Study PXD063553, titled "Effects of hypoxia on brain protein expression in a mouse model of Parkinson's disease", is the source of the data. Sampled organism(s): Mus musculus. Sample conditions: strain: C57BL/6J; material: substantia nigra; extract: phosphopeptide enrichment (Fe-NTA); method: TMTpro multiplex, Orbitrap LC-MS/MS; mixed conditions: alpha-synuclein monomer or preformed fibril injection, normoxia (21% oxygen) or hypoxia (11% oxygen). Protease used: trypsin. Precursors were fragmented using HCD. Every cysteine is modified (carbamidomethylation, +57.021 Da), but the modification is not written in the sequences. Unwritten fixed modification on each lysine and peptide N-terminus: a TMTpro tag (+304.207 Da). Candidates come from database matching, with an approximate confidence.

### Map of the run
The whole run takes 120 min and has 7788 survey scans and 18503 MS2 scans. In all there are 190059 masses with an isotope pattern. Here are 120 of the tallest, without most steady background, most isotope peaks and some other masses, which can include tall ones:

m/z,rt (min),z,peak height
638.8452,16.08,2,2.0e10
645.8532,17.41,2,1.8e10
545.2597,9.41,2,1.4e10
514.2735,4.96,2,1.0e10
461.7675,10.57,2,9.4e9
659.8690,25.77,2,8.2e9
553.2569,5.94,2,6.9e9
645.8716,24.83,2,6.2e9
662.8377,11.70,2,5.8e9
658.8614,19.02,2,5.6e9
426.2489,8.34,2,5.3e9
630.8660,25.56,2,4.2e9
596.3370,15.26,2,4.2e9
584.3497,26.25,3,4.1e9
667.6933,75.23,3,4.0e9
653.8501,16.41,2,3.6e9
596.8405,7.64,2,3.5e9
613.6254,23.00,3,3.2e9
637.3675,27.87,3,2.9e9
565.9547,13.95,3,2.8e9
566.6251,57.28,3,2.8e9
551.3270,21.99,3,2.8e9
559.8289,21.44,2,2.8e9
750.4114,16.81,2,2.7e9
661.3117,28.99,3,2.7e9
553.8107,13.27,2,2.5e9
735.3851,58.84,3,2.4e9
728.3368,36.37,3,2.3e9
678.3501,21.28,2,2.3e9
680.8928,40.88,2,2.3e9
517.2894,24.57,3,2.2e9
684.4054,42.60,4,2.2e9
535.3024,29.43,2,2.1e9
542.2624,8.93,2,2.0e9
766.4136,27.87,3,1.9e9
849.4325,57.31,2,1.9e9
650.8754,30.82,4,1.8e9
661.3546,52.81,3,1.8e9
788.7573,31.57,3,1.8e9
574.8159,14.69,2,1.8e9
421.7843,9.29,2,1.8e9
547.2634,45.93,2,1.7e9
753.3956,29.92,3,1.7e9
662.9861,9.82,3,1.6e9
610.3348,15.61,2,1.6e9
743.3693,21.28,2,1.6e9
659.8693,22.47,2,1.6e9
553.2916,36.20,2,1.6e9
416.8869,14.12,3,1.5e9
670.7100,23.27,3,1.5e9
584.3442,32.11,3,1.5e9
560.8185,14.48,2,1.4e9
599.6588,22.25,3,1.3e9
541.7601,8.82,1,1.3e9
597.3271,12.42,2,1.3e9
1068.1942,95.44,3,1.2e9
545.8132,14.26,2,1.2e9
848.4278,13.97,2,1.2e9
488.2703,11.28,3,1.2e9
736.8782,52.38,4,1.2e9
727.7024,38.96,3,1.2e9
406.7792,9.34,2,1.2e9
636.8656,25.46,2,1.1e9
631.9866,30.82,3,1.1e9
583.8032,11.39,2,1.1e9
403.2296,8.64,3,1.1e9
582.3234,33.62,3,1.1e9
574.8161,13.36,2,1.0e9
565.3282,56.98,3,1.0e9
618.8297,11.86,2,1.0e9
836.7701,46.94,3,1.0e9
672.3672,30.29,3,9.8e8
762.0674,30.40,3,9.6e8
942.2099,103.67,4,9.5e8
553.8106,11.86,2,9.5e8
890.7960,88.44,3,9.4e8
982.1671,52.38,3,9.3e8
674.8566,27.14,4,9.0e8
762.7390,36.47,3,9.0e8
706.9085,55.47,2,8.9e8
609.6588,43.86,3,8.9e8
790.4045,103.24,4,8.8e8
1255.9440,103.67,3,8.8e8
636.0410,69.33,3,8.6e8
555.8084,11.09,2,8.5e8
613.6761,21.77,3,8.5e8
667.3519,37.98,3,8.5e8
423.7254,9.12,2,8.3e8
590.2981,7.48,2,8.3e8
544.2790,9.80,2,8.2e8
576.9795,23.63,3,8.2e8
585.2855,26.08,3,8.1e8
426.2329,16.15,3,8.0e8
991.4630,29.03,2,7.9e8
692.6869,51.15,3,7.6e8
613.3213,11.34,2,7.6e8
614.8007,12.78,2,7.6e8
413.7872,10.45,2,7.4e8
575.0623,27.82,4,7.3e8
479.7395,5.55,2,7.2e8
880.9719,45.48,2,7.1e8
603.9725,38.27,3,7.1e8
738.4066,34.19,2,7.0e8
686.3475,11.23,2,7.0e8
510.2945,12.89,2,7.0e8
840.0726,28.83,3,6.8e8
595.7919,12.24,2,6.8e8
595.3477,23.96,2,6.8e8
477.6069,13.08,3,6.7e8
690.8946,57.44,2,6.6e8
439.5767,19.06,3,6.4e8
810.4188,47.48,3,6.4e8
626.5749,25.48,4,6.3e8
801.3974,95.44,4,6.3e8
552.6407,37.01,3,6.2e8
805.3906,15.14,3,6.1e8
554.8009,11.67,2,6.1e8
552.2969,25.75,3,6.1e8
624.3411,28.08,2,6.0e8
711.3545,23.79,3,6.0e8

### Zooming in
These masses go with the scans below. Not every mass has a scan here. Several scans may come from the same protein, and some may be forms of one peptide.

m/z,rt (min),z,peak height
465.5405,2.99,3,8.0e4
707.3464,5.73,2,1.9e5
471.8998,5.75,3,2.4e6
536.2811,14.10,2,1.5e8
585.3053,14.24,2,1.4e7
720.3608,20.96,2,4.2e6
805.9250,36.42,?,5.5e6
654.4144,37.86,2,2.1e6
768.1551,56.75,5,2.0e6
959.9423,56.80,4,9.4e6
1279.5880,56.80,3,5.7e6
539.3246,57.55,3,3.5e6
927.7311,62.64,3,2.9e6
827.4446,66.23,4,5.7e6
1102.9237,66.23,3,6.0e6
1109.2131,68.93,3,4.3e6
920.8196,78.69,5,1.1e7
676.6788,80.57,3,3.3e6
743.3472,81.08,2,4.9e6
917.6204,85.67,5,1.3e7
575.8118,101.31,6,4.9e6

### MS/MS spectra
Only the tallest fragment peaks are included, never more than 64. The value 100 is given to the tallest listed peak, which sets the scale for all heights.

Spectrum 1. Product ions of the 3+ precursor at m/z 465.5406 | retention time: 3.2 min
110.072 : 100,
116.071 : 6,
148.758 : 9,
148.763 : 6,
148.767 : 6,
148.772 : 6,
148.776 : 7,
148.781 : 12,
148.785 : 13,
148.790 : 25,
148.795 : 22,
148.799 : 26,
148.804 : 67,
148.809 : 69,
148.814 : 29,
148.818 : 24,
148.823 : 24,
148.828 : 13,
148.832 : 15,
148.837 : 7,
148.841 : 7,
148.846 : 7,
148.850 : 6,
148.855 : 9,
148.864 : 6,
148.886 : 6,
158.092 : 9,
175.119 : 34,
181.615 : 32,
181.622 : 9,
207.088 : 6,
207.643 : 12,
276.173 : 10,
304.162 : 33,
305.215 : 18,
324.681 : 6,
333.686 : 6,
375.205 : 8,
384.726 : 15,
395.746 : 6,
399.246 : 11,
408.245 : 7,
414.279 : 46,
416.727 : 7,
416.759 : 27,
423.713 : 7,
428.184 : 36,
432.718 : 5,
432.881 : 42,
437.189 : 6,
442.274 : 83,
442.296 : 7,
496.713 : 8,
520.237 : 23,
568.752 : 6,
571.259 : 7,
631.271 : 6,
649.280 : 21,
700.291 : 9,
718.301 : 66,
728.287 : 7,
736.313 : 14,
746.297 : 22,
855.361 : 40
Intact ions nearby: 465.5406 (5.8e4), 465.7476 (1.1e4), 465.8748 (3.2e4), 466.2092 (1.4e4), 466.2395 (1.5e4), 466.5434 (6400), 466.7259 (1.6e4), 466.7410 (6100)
Interpreted peaks: 175.119 [y1] | 304.162 [y2] | 520.237 [y4] | 649.280 [y5] | 442.274 [b1] | 158.092 [y1-NH3] | 631.271 [y5-H2O] | 718.301 [y6-H3PO4] | 855.361 [y7-H3PO4] | 428.184 [y7-H3PO4 2+] | 324.681 [b3-H3PO4 2+] | 432.718 [b5-H3PO4 2+] | 414.279 [a1] | 432.881 [p-H3PO4 3+] | 110.072 [imm H] | 305.215 [tag ion]
Candidates, best first:
- HHS(+79.97)ESEER - 99%

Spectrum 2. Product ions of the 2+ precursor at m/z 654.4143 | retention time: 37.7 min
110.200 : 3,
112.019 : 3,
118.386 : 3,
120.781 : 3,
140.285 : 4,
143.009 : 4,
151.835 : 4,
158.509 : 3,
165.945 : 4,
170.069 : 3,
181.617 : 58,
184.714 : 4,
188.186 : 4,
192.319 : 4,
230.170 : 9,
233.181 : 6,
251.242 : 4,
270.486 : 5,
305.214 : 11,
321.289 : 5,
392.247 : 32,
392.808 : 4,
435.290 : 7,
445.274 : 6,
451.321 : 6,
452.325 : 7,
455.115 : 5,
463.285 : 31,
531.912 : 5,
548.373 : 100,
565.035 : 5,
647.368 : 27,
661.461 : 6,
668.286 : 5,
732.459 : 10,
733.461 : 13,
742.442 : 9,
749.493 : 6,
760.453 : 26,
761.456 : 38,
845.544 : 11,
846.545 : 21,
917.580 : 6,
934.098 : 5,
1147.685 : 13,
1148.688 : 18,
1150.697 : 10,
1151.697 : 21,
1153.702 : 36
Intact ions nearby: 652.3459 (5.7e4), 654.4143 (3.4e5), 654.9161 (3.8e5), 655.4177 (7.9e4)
Interpreted peaks: 451.321 [y1] | 548.373 [y2] | 661.461 [y3] | 845.544 [y5] | 392.247 [b1] | 463.285 [b2] | 647.368 [b4] | 760.453 [b5] | 445.274 [b2-H2O] | 742.442 [b5-H2O] | 435.290 [a2] | 732.459 [a5] | 305.214 [tag ion]
Candidates, best first:
- SAPSIPK - 65%

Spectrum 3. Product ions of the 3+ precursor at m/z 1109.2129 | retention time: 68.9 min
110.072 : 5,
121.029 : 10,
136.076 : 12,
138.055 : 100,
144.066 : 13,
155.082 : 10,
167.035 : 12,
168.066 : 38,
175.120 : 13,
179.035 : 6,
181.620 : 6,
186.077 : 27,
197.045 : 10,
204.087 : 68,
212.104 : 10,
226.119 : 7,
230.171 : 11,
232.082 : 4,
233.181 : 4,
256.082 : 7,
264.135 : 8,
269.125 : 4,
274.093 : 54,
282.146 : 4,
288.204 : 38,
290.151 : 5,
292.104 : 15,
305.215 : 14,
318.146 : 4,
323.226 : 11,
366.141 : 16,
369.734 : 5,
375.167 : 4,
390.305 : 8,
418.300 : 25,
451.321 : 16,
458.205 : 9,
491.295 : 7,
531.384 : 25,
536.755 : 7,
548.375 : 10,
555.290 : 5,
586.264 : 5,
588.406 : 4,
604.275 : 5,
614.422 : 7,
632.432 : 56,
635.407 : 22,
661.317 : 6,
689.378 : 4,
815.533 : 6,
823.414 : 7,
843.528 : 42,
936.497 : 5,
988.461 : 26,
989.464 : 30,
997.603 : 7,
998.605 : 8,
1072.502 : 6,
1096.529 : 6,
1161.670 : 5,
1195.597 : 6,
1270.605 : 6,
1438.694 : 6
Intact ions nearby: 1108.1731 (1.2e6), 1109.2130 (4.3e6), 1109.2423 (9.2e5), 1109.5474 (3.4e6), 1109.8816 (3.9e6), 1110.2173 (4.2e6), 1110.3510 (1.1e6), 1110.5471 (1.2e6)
Interpreted peaks: 175.120 [y1] | 288.204 [y2] | 661.317 [y5] | 988.461 [y8] | 418.300 [b1] | 531.384 [b2] | 632.432 [b3] | 843.528 [b5] | 997.603 [b7] | 614.422 [b3-H2O] | 390.305 [a1] | 815.533 [a5] | 269.125 [internal-NPG] | 136.076 [imm Y] | 305.215 [tag ion] | 989.464 [y8 M+1]
Candidates, best first:
- LLTPNPGY(+79.97)GTQVGTSPAPTTPTEEEDLR - 35%
- LLTPNPGYGTQVGTS(+79.97)PAPTTPTEEEDLR - 25%
- LLTPNPGYGTQVGTSPAPTT(+79.97)PTEEEDLR - 10%
- LLTPNPGYGT(+79.97)QVGTSPAPTTPTEEEDLR - 10%

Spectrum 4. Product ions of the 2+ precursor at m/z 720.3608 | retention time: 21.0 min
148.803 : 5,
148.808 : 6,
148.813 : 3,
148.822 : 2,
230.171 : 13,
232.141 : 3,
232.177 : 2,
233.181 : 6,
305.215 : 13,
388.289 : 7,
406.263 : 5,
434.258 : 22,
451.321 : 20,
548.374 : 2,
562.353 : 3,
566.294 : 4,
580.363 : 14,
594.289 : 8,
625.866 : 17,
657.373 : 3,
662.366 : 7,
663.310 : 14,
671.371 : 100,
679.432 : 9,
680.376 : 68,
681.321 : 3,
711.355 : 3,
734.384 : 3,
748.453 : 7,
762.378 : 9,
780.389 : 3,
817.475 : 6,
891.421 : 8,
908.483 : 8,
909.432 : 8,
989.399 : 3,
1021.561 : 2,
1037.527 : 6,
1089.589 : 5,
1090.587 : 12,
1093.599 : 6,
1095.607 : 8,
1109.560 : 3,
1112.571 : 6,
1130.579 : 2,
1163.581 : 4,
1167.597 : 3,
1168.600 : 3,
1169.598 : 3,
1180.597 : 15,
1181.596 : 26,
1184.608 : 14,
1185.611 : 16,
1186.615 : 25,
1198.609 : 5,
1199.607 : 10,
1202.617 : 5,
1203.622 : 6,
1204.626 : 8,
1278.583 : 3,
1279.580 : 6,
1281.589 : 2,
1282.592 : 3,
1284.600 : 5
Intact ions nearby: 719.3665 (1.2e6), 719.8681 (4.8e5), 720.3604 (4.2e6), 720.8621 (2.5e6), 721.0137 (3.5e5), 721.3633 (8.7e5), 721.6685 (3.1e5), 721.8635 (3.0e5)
Interpreted peaks: nothing assigned
Candidates, best first: unassigned

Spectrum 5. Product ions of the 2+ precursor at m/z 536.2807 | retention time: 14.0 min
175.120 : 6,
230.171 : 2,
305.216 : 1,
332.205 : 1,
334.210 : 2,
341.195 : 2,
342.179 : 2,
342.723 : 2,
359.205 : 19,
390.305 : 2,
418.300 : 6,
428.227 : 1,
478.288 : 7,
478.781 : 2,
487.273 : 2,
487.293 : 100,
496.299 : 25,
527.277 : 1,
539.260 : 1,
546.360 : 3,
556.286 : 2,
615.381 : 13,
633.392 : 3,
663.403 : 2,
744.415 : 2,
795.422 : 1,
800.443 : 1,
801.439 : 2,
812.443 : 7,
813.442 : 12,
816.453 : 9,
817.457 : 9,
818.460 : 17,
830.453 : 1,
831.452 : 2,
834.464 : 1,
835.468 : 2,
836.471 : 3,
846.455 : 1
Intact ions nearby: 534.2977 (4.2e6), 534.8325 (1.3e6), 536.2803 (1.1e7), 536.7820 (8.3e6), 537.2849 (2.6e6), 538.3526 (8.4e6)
Interpreted peaks: 175.120 [y1] | 359.205 [y3] | 418.300 [b1] | 546.360 [b3] | 341.195 [y3-H2O] | 342.179 [y3-NH3] | 428.227 [y4-H3PO4] | 556.286 [y6-H3PO4] | 615.381 [b4-H3PO4] | 390.305 [a1] | 487.293 [p-H3PO4 2+] | 527.277 [p-H2O 2+] | 305.216 [tag ion]
Candidates, best first:
- LGAS(+79.97)PSR - 40%

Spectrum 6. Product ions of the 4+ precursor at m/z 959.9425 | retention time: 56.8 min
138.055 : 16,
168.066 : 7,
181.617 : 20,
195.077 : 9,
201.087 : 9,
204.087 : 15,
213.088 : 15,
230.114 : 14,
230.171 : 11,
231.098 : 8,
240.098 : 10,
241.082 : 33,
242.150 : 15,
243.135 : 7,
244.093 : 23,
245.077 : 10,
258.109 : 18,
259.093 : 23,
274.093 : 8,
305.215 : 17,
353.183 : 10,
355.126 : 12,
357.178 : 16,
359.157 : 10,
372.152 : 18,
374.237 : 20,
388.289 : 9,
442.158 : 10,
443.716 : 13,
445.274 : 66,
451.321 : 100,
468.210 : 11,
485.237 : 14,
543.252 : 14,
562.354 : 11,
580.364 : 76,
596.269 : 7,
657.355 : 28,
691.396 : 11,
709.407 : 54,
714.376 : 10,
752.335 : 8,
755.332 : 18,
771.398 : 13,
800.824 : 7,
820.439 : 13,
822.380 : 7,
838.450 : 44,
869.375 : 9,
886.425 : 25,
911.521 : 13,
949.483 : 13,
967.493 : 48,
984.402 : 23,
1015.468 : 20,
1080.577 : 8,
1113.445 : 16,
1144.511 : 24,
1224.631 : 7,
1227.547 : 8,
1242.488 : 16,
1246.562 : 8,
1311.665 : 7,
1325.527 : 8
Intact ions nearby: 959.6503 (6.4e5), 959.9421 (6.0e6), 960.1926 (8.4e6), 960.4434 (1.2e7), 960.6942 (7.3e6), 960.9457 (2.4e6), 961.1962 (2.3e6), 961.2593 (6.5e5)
Interpreted peaks: 451.321 [y1] | 580.364 [y2] | 709.407 [y3] | 838.450 [y4] | 967.493 [y5] | 1080.577 [y6] | 1224.631 [y8] | 1311.665 [y9] | 543.252 [b2] | 755.332 [b4] | 869.375 [b6] | 984.402 [b7] | 1113.445 [b8] | 1242.488 [b9] | 562.354 [y2-H2O] | 691.396 [y3-H2O] | 820.439 [y4-H2O] | 949.483 [y5-H2O] | 445.274 [b2-H3PO4] | 657.355 [b4-H3PO4] | 714.376 [b5-H3PO4] | 771.398 [b6-H3PO4] | 886.425 [b7-H3PO4] | 1015.468 [b8-H3PO4] | 1144.511 [b9-H3PO4] | 1325.527 [b10-H2O] | 201.087 [internal-AE] | 213.088 [internal-PD] | 230.114 [internal-TQ] | 231.098 [internal-ET] | 240.098 [internal-QE-H2O] | 241.082 [internal-EE-H2O] | 242.150 [internal-QL] | 243.135 [internal-IE] | 244.093 [internal-QD] | 245.077 [internal-DE] | 258.109 [internal-QE] | 259.093 [internal-EE] | 357.178 [internal-LQD] | 359.157 [internal-ETQ] | 372.152 [internal-QDQ] | 442.158 [internal-PDGGD] | 485.237 [internal-QLQD] | 305.215 [tag ion]
Candidates, best first:
- S(+79.97)APDGGDEETQEQLQDQIAESGSIEEEEK - 99%

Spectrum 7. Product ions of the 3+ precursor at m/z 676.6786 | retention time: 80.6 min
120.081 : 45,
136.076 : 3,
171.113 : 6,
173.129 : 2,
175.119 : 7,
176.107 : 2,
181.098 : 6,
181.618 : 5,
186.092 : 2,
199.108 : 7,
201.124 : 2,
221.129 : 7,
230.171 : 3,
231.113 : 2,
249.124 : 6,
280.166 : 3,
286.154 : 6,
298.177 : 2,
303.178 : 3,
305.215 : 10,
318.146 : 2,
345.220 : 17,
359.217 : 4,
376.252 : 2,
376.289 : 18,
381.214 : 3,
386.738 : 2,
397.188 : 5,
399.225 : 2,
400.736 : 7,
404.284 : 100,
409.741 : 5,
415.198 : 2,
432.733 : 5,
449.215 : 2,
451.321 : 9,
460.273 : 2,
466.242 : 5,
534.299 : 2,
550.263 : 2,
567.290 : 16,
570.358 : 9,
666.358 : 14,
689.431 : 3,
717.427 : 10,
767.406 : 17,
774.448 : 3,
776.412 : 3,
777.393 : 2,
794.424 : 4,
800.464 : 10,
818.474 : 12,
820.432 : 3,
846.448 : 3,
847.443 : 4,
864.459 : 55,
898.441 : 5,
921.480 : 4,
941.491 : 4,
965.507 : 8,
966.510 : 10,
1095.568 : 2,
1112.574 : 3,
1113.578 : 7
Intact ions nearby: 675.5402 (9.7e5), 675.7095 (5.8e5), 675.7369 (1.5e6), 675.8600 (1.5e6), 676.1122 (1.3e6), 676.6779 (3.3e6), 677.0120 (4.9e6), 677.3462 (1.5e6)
Interpreted peaks: 175.119 [y1] | 303.178 [y2] | 466.242 [y3] | 567.290 [y4] | 666.358 [y5] | 767.406 [y6] | 864.459 [y7] | 432.733 [y7 2+] | 965.507 [y8] | 1112.574 [y9] | 404.284 [b1] | 286.154 [y2-NH3] | 449.215 [y3-NH3] | 550.263 [y4-NH3] | 846.448 [y7-H2O] | 570.358 [b3-H3PO4] | 717.427 [b4-H3PO4] | 818.474 [b5-H3PO4] | 898.441 [b5-H2O] | 376.289 [a1] | 171.113 [internal-TP-CO] | 173.129 [internal-TV-CO] | 181.098 [internal-TP-H2O] | 199.108 [internal-TP] | 201.124 [internal-TV] | 221.129 [internal-FT-CO] | 231.113 [internal-FT-H2O] | 249.124 [internal-FT] | 280.166 [internal-PTV-H2O] | 298.177 [internal-PTV] | 399.225 [internal-TPTV] | 120.081 [imm F] | 136.076 [imm Y] | 305.215 [tag ion]
Candidates, best first:
- VPS(+79.97)FTFTPTVTYQR - 99%

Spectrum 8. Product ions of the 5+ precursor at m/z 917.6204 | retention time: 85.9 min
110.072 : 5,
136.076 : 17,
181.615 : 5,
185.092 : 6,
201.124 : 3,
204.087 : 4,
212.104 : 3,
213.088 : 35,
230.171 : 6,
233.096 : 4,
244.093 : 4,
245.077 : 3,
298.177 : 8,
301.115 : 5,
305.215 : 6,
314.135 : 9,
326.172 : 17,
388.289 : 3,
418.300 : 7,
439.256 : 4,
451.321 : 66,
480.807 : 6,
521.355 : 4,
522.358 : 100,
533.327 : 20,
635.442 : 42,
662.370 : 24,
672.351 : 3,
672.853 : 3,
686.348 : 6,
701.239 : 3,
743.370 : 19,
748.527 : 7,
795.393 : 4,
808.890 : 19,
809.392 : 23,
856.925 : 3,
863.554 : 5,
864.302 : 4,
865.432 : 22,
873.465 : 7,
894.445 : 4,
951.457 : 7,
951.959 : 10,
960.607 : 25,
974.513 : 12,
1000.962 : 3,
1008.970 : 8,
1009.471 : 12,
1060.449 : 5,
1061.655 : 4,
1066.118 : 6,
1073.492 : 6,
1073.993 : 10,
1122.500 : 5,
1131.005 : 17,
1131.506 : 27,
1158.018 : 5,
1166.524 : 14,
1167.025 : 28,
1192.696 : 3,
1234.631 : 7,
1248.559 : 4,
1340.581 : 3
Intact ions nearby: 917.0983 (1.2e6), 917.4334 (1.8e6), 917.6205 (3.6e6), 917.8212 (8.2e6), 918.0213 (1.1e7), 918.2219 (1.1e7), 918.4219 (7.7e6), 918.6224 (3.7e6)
Interpreted peaks: 451.321 [y1] | 522.358 [y2] | 635.442 [y3] | 748.527 [y4] | 863.554 [y5] | 960.607 [y6] | 480.807 [y6 2+] | 1061.655 [y7] | 1192.696 [y8] | 418.300 [b1] | 533.327 [b2] | 662.370 [b3] | 873.465 [b5] | 974.513 [b6] | 1234.631 [b8] | 686.348 [b9 2+] | 743.370 [b10 2+] | 808.890 [b11 2+] | 865.432 [b12 2+] | 951.457 [b14 2+] | 1008.970 [b15 2+] | 1073.492 [b16 2+] | 1131.005 [b17 2+] | 1166.524 [b18 2+] | 856.925 [b12-NH3 2+] | 1122.500 [b17-NH3 2+] | 1158.018 [b18-NH3 2+] | 1340.581 [b21-NH3 2+] | 185.092 [internal-PD-CO] | 212.104 [internal-PN] | 213.088 [internal-PD] | 233.096 [internal-MT] | 244.093 [internal-NE] | 245.077 [internal-DE] | 301.115 [internal-EGN] | 314.135 [internal-TPD] | 326.172 [internal-PDI] | 439.256 [internal-PDIL] | 110.072 [imm H] | 136.076 [imm Y] | 305.215 [tag ion] | 809.392 [b11 2+ M+1] | 951.959 [b14 2+ M+1] | 1009.471 [b15 2+ M+1] | 1073.993 [b16 2+ M+1] | 1131.506 [b17 2+ M+1] | 1167.025 [b18 2+ M+1]
Candidates, best first:
- IDEPNTPYHNMIGDDEDAYSDS(+79.97)EGNEVMTPDILAK - 45%
- IDEPNTPYHNMIGDDEDAYS(+79.97)DSEGNEVMTPDILAK - 35%
- IDEPNTPYHNMIGDDEDAY(+79.97)SDSEGNEVMTPDILAK - 15%

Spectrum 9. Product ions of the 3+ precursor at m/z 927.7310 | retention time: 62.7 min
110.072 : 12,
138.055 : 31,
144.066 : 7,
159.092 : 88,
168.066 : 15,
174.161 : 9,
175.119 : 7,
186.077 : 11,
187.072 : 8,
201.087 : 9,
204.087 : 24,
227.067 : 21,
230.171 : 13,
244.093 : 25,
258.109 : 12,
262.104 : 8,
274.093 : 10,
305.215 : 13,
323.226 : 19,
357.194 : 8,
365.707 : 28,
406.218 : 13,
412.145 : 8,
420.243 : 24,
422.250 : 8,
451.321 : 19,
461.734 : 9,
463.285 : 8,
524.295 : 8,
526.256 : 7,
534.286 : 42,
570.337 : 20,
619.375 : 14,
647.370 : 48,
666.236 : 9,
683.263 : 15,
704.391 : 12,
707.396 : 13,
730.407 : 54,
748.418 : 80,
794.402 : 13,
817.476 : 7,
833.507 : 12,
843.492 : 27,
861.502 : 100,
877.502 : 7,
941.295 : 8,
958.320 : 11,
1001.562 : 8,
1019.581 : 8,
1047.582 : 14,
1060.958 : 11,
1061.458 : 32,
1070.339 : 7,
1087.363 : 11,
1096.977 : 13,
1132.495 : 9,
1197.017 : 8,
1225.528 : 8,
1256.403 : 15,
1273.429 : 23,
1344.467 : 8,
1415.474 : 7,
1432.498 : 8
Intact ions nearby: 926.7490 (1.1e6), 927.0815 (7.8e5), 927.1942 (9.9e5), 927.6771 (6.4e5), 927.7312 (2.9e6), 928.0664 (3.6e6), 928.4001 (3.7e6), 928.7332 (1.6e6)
Interpreted peaks: 412.145 [y4] | 683.263 [y7] | 958.320 [y9] | 1087.363 [y10] | 1273.429 [y12] | 1344.467 [y13] | 420.243 [b1] | 534.286 [b2] | 647.370 [b3] | 748.418 [b4] | 861.502 [b5] | 1047.582 [b6] | 666.236 [y7-NH3] | 941.295 [y9-NH3] | 1070.339 [y10-NH3] | 1256.403 [y12-NH3] | 730.407 [b4-H2O] | 843.492 [b5-H2O] | 619.375 [a3] | 833.507 [a5] | 1019.581 [a6] | 187.072 [internal-GE] | 201.087 [internal-AE] | 258.109 [internal-AGE] | 159.092 [imm W] | 305.215 [tag ion]
Candidates, best first:
- DNLTLWTSDSAGEECDAAEGAEN with a sodium ion in place of a proton (+21.982 Da); the site is not settled - 90%

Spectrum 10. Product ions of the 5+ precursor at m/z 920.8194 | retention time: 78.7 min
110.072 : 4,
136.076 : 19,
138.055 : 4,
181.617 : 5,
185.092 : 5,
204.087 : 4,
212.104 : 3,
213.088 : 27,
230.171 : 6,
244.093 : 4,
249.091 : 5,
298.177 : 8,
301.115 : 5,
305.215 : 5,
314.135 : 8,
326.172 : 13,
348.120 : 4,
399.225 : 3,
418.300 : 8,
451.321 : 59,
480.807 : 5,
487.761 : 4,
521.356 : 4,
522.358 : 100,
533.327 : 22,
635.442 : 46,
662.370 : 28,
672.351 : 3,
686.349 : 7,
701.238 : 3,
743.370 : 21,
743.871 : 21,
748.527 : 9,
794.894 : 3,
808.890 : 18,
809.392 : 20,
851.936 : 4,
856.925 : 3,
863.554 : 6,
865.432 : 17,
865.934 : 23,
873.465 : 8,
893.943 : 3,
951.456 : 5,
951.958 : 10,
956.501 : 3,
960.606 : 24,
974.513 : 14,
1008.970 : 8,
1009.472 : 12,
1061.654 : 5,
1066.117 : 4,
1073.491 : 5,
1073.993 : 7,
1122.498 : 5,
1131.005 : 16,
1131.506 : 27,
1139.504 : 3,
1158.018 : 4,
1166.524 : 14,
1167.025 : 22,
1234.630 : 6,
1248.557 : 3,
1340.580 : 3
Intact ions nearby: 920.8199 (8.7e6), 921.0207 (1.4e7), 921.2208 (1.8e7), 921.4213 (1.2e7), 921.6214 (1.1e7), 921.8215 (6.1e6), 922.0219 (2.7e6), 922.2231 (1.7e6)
Interpreted peaks: 451.321 [y1] | 522.358 [y2] | 635.442 [y3] | 748.527 [y4] | 863.554 [y5] | 960.606 [y6] | 480.807 [y6 2+] | 1061.654 [y7] | 418.300 [b1] | 533.327 [b2] | 662.370 [b3] | 873.465 [b5] | 974.513 [b6] | 1234.630 [b8] | 686.349 [b9 2+] | 743.370 [b10 2+] | 808.890 [b11 2+] | 865.432 [b12 2+] | 893.943 [b13 2+] | 951.456 [b14 2+] | 1008.970 [b15 2+] | 1073.491 [b16 2+] | 1131.005 [b17 2+] | 1166.524 [b18 2+] | 956.501 [b6-H2O] | 856.925 [b12-NH3 2+] | 1122.498 [b17-NH3 2+] | 1158.018 [b18-NH3 2+] | 1340.580 [b21-NH3 2+] | 185.092 [internal-PD-CO] | 212.104 [internal-PN] | 213.088 [internal-PD] | 244.093 [internal-NE] | 249.091 [internal-M(+15.99)T] | 301.115 [internal-EGN] | 314.135 [internal-TPD] | 326.172 [internal-PDI] | 110.072 [imm H] | 136.076 [imm Y] | 305.215 [tag ion] | 743.871 [b10 2+ M+1] | 809.392 [b11 2+ M+1] | 865.934 [b12 2+ M+1] | 951.958 [b14 2+ M+1] | 1009.472 [b15 2+ M+1] | 1073.993 [b16 2+ M+1] | 1131.506 [b17 2+ M+1] | 1167.025 [b18 2+ M+1]
Candidates, best first:
- IDEPNTPYHNMIGDDEDAYSDS(+79.97)EGNEVM(+15.99)TPDILAK - 45%
- IDEPNTPYHNMIGDDEDAYS(+79.97)DSEGNEVM(+15.99)TPDILAK - 35%
- IDEPNTPYHNMIGDDEDAY(+79.97)SDSEGNEVM(+15.99)TPDILAK - 15%

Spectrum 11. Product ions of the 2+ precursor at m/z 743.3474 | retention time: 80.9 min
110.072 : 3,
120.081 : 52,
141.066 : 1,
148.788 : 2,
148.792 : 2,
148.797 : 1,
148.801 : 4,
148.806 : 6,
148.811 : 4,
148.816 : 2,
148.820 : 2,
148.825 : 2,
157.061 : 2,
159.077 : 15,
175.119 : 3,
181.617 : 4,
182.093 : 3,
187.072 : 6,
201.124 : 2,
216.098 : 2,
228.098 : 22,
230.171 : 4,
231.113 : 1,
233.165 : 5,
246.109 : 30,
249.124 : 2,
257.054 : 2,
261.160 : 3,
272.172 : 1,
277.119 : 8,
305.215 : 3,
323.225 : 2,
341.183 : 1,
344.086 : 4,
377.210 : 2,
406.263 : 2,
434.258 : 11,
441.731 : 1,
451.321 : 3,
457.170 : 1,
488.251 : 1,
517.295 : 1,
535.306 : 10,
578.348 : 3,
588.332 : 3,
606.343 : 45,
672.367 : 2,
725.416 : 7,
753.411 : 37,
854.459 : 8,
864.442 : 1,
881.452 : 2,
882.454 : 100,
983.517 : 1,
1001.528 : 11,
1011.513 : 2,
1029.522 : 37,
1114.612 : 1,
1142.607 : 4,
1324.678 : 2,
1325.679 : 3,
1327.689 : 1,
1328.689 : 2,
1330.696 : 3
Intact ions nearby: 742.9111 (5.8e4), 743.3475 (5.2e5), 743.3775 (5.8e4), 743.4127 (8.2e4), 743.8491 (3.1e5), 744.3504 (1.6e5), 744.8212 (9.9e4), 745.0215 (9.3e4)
Interpreted peaks: 257.054 [y2] | 344.086 [y3] | 457.170 [y4] | 434.258 [b1] | 535.306 [b2] | 606.343 [b3] | 753.411 [b4] | 882.454 [b5] | 1029.522 [b6] | 1142.607 [b7] | 159.077 [y2-H3PO4] | 246.109 [y3-H3PO4] | 517.295 [b2-H2O] | 588.332 [b3-H2O] | 864.442 [b5-H2O] | 1011.513 [b6-H2O] | 406.263 [a1] | 578.348 [a3] | 725.416 [a4] | 854.459 [a5] | 1001.528 [a6] | 1114.612 [a7] | 201.124 [internal-LS] | 233.165 [internal-FL-CO] | 249.124 [internal-FE-CO] | 261.160 [internal-FL] | 277.119 [internal-FE] | 120.081 [imm F] | 305.215 [tag ion]
Candidates, best first:
- ETAFEFLSS(+79.97)A - 95%

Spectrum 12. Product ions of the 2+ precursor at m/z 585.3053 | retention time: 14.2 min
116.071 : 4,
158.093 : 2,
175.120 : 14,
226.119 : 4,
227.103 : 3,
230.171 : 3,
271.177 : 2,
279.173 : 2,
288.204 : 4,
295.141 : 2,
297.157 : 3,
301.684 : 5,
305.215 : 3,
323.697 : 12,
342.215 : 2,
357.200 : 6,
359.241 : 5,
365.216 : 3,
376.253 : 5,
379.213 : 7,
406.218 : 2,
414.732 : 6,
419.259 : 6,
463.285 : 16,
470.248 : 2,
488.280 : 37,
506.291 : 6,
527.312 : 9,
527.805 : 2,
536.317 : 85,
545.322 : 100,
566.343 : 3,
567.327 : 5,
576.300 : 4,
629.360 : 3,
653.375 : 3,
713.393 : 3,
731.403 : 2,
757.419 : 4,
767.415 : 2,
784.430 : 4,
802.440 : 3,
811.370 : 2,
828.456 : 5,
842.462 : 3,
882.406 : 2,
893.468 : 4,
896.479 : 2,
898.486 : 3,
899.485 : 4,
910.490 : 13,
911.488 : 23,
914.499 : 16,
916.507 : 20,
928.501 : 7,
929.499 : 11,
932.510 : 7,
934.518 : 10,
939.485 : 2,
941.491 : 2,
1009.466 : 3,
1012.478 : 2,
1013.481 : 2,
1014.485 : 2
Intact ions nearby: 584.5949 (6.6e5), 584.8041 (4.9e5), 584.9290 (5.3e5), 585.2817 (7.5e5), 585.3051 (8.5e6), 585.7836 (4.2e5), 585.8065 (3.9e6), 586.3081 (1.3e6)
Interpreted peaks: 175.120 [y1] | 288.204 [y2] | 359.241 [y3] | 419.259 [b1] | 811.370 [b4] | 882.406 [b5] | 158.093 [y1-NH3] | 271.177 [y2-NH3] | 342.215 [y3-NH3] | 567.327 [y5-NH3] | 653.375 [y6-H3PO4] | 488.280 [b2-H3PO4] | 713.393 [b4-H3PO4] | 784.430 [b5-H3PO4] | 536.317 [p-H3PO4 2+] | 576.300 [p-H2O 2+] | 297.157 [internal-PQA] | 305.215 [tag ion]
Candidates, best first:
- NS(+79.97)PQALR - 99%

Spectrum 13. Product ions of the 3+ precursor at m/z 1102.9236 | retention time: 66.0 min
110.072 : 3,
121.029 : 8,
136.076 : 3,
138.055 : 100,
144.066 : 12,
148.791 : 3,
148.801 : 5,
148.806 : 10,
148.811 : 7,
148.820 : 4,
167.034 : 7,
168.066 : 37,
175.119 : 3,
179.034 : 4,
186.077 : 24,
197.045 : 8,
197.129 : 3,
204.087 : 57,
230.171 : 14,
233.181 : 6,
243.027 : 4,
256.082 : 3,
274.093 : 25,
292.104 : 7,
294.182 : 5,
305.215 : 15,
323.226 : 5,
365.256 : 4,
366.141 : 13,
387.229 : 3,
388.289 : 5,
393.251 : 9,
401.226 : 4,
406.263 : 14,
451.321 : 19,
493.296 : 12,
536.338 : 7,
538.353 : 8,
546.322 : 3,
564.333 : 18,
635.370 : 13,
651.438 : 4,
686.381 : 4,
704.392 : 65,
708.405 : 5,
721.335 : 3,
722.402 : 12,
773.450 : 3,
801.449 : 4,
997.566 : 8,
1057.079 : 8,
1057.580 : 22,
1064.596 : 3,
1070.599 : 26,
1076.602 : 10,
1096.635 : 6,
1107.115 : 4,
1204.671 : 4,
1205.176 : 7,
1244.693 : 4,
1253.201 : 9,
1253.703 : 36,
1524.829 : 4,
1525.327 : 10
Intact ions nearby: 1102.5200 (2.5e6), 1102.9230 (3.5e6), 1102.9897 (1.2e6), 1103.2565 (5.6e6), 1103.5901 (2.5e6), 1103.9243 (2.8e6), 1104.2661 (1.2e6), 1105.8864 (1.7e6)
Interpreted peaks: 451.321 [y1] | 538.353 [y2] | 651.438 [y3] | 1057.079 [y16 2+] | 1204.671 [y19 2+] | 1253.201 [y20 2+] | 406.263 [b1] | 493.296 [b2] | 564.333 [b3] | 635.370 [b4] | 1244.693 [y20-NH3 2+] | 546.322 [b3-H2O] | 704.392 [b5-H3PO4] | 801.449 [b6-H3PO4] | 997.566 [b8-H3PO4] | 1096.635 [b9-H3PO4] | 536.338 [a3] | 294.182 [internal-PPV] | 393.251 [internal-PPVV] | 305.215 [tag ion] | 1205.176 [y19 2+ M+1]
Candidates, best first:
- TSAAS(+79.97)PPVVPSAEQPRPIVEEELSK - 90%

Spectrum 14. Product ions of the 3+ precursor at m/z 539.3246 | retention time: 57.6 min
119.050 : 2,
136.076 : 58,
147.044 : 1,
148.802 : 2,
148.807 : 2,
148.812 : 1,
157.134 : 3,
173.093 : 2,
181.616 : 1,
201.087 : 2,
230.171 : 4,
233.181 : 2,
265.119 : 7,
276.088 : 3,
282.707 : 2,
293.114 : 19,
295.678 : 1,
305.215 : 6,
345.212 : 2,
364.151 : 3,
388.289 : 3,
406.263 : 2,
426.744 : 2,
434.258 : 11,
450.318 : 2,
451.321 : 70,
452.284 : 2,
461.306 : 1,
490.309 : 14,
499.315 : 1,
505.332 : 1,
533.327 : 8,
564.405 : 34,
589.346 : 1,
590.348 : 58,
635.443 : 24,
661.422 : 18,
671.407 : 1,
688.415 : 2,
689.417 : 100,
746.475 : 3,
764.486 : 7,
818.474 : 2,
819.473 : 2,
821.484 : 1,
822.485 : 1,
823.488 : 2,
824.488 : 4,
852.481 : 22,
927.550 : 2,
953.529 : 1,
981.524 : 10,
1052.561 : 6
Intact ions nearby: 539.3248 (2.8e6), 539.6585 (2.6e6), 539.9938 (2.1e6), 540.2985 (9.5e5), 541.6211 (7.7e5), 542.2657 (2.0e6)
Interpreted peaks: 451.321 [y1] | 564.405 [y2] | 282.707 [y2 2+] | 635.443 [y3] | 764.486 [y4] | 927.550 [y5] | 434.258 [b1] | 533.327 [b2] | 590.348 [b3] | 689.417 [b4] | 852.481 [b5] | 981.524 [b6] | 1052.561 [b7] | 746.475 [y4-H2O] | 671.407 [b4-H2O] | 406.263 [a1] | 505.332 [a2] | 661.422 [a4] | 824.488 [a5] | 953.529 [a6] | 173.093 [internal-EA-CO] | 201.087 [internal-EA] | 265.119 [internal-YE-CO] | 293.114 [internal-YE] | 364.151 [internal-YEA] | 136.076 [imm Y] | 305.215 [tag ion]
Candidates, best first:
- EVGVYEALK - 99%

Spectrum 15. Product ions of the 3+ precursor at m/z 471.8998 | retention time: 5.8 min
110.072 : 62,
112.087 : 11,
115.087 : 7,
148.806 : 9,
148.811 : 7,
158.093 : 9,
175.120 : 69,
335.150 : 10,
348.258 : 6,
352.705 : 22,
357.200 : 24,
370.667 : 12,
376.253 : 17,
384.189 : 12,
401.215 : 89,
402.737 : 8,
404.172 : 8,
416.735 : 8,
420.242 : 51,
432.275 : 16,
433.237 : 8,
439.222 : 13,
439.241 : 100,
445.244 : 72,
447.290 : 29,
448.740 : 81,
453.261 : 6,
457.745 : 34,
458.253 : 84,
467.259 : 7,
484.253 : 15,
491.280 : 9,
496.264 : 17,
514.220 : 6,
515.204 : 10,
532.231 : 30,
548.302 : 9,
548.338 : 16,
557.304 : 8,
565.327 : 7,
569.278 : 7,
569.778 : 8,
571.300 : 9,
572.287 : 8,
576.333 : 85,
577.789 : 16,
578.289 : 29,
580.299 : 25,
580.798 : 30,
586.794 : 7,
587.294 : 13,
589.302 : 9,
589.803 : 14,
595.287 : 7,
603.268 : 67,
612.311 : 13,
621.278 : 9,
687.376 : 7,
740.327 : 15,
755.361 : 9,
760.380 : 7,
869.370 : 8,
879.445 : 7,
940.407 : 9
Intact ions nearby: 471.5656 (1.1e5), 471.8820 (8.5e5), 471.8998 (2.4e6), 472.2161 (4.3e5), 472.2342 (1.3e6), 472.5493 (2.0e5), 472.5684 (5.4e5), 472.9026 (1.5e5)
Interpreted peaks: 175.120 [y1] | 401.215 [y3] | 420.242 [b1] | 491.280 [b2] | 548.302 [b3] | 352.705 [b4 2+] | 416.735 [b5 2+] | 158.093 [y1-NH3] | 384.189 [y3-NH3] | 484.253 [y4-H3PO4] | 612.311 [y5-H3PO4] | 448.740 [y8-H3PO4 2+] | 687.376 [b4-NH3] | 458.253 [b6-H3PO4 2+] | 571.300 [b8-H3PO4 2+] | 439.241 [p-H3PO4 3+] | 112.087 [imm R-NH3]
Candidates, best first:
- DAGRQT(+79.97)PER - 99%

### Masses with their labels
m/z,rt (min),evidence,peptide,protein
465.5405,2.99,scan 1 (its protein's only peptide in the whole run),HHS(+79.97)ESEER,Ddx50 (rests on one peptide)
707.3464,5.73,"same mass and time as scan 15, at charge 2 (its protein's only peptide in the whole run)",DAGRQT(+79.97)PER,Uncharacterized protein CXorf38 homolog (Q8C5K5) (rests on one peptide)
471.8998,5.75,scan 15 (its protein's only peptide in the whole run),DAGRQT(+79.97)PER,Uncharacterized protein CXorf38 homolog (Q8C5K5) (rests on one peptide)
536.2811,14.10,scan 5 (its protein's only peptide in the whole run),LGAS(+79.97)PSR (only a guess),"Uncharacterized protein (Q3UPT2), if the peptide is right (rests on one peptide)"
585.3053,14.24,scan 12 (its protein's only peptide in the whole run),NS(+79.97)PQALR,Taok1 (rests on one peptide)
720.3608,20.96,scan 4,unassigned,-
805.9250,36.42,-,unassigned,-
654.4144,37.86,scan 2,SAPSIPK (uncertain),"Mdh1, if the peptide is right"
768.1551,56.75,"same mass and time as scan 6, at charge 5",S(+79.97)APDGGDEETQEQLQDQIAESGSIEEEEK,Wdfy3
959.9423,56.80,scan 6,S(+79.97)APDGGDEETQEQLQDQIAESGSIEEEEK,Wdfy3
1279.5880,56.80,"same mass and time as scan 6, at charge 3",S(+79.97)APDGGDEETQEQLQDQIAESGSIEEEEK,Wdfy3
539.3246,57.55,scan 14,EVGVYEALK,Mdh1
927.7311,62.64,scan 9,"DNLTLWTSDSAGEECDAAEGAEN plus a sodium ion in place of a proton (+21.982 Da), site not determined",Ywhaq
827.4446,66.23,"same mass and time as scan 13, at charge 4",TSAAS(+79.97)PPVVPSAEQPRPIVEEELSK,Ppp1r2
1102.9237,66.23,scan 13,TSAAS(+79.97)PPVVPSAEQPRPIVEEELSK,Ppp1r2
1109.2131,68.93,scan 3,LLTPNPGY(+79.97)GTQVGTSPAPTTPTEEEDLR (only a guess),"Mcoln1, if the peptide is right"
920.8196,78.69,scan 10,IDEPNTPYHNMIGDDEDAYSDS(+79.97)EGNEVM(+15.99)TPDILAK (site uncertain),Ppp1r2
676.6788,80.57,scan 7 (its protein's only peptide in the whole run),VPS(+79.97)FTFTPTVTYQR,Robo1 (rests on one peptide)
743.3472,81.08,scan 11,ETAFEFLSS(+79.97)A,Mdh1
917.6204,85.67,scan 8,IDEPNTPYHNMIGDDEDAYSDS(+79.97)EGNEVMTPDILAK (site uncertain),Ppp1r2
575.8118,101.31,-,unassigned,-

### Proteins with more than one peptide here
- Scans 8, 10 and 13: 2 peptides of Protein phosphatase inhibitor 2 (Ppp1r2, Q9DCL8). These scans cover residues 19-43 and 69-103 of its 206 residues.
- Scans 11 and 14: 2 peptides of Malate dehydrogenase, cytoplasmic (Mdh1, P14152). These scans cover residues 206-214 and 325-334 of its 334 residues. Scan 2 may belong here too.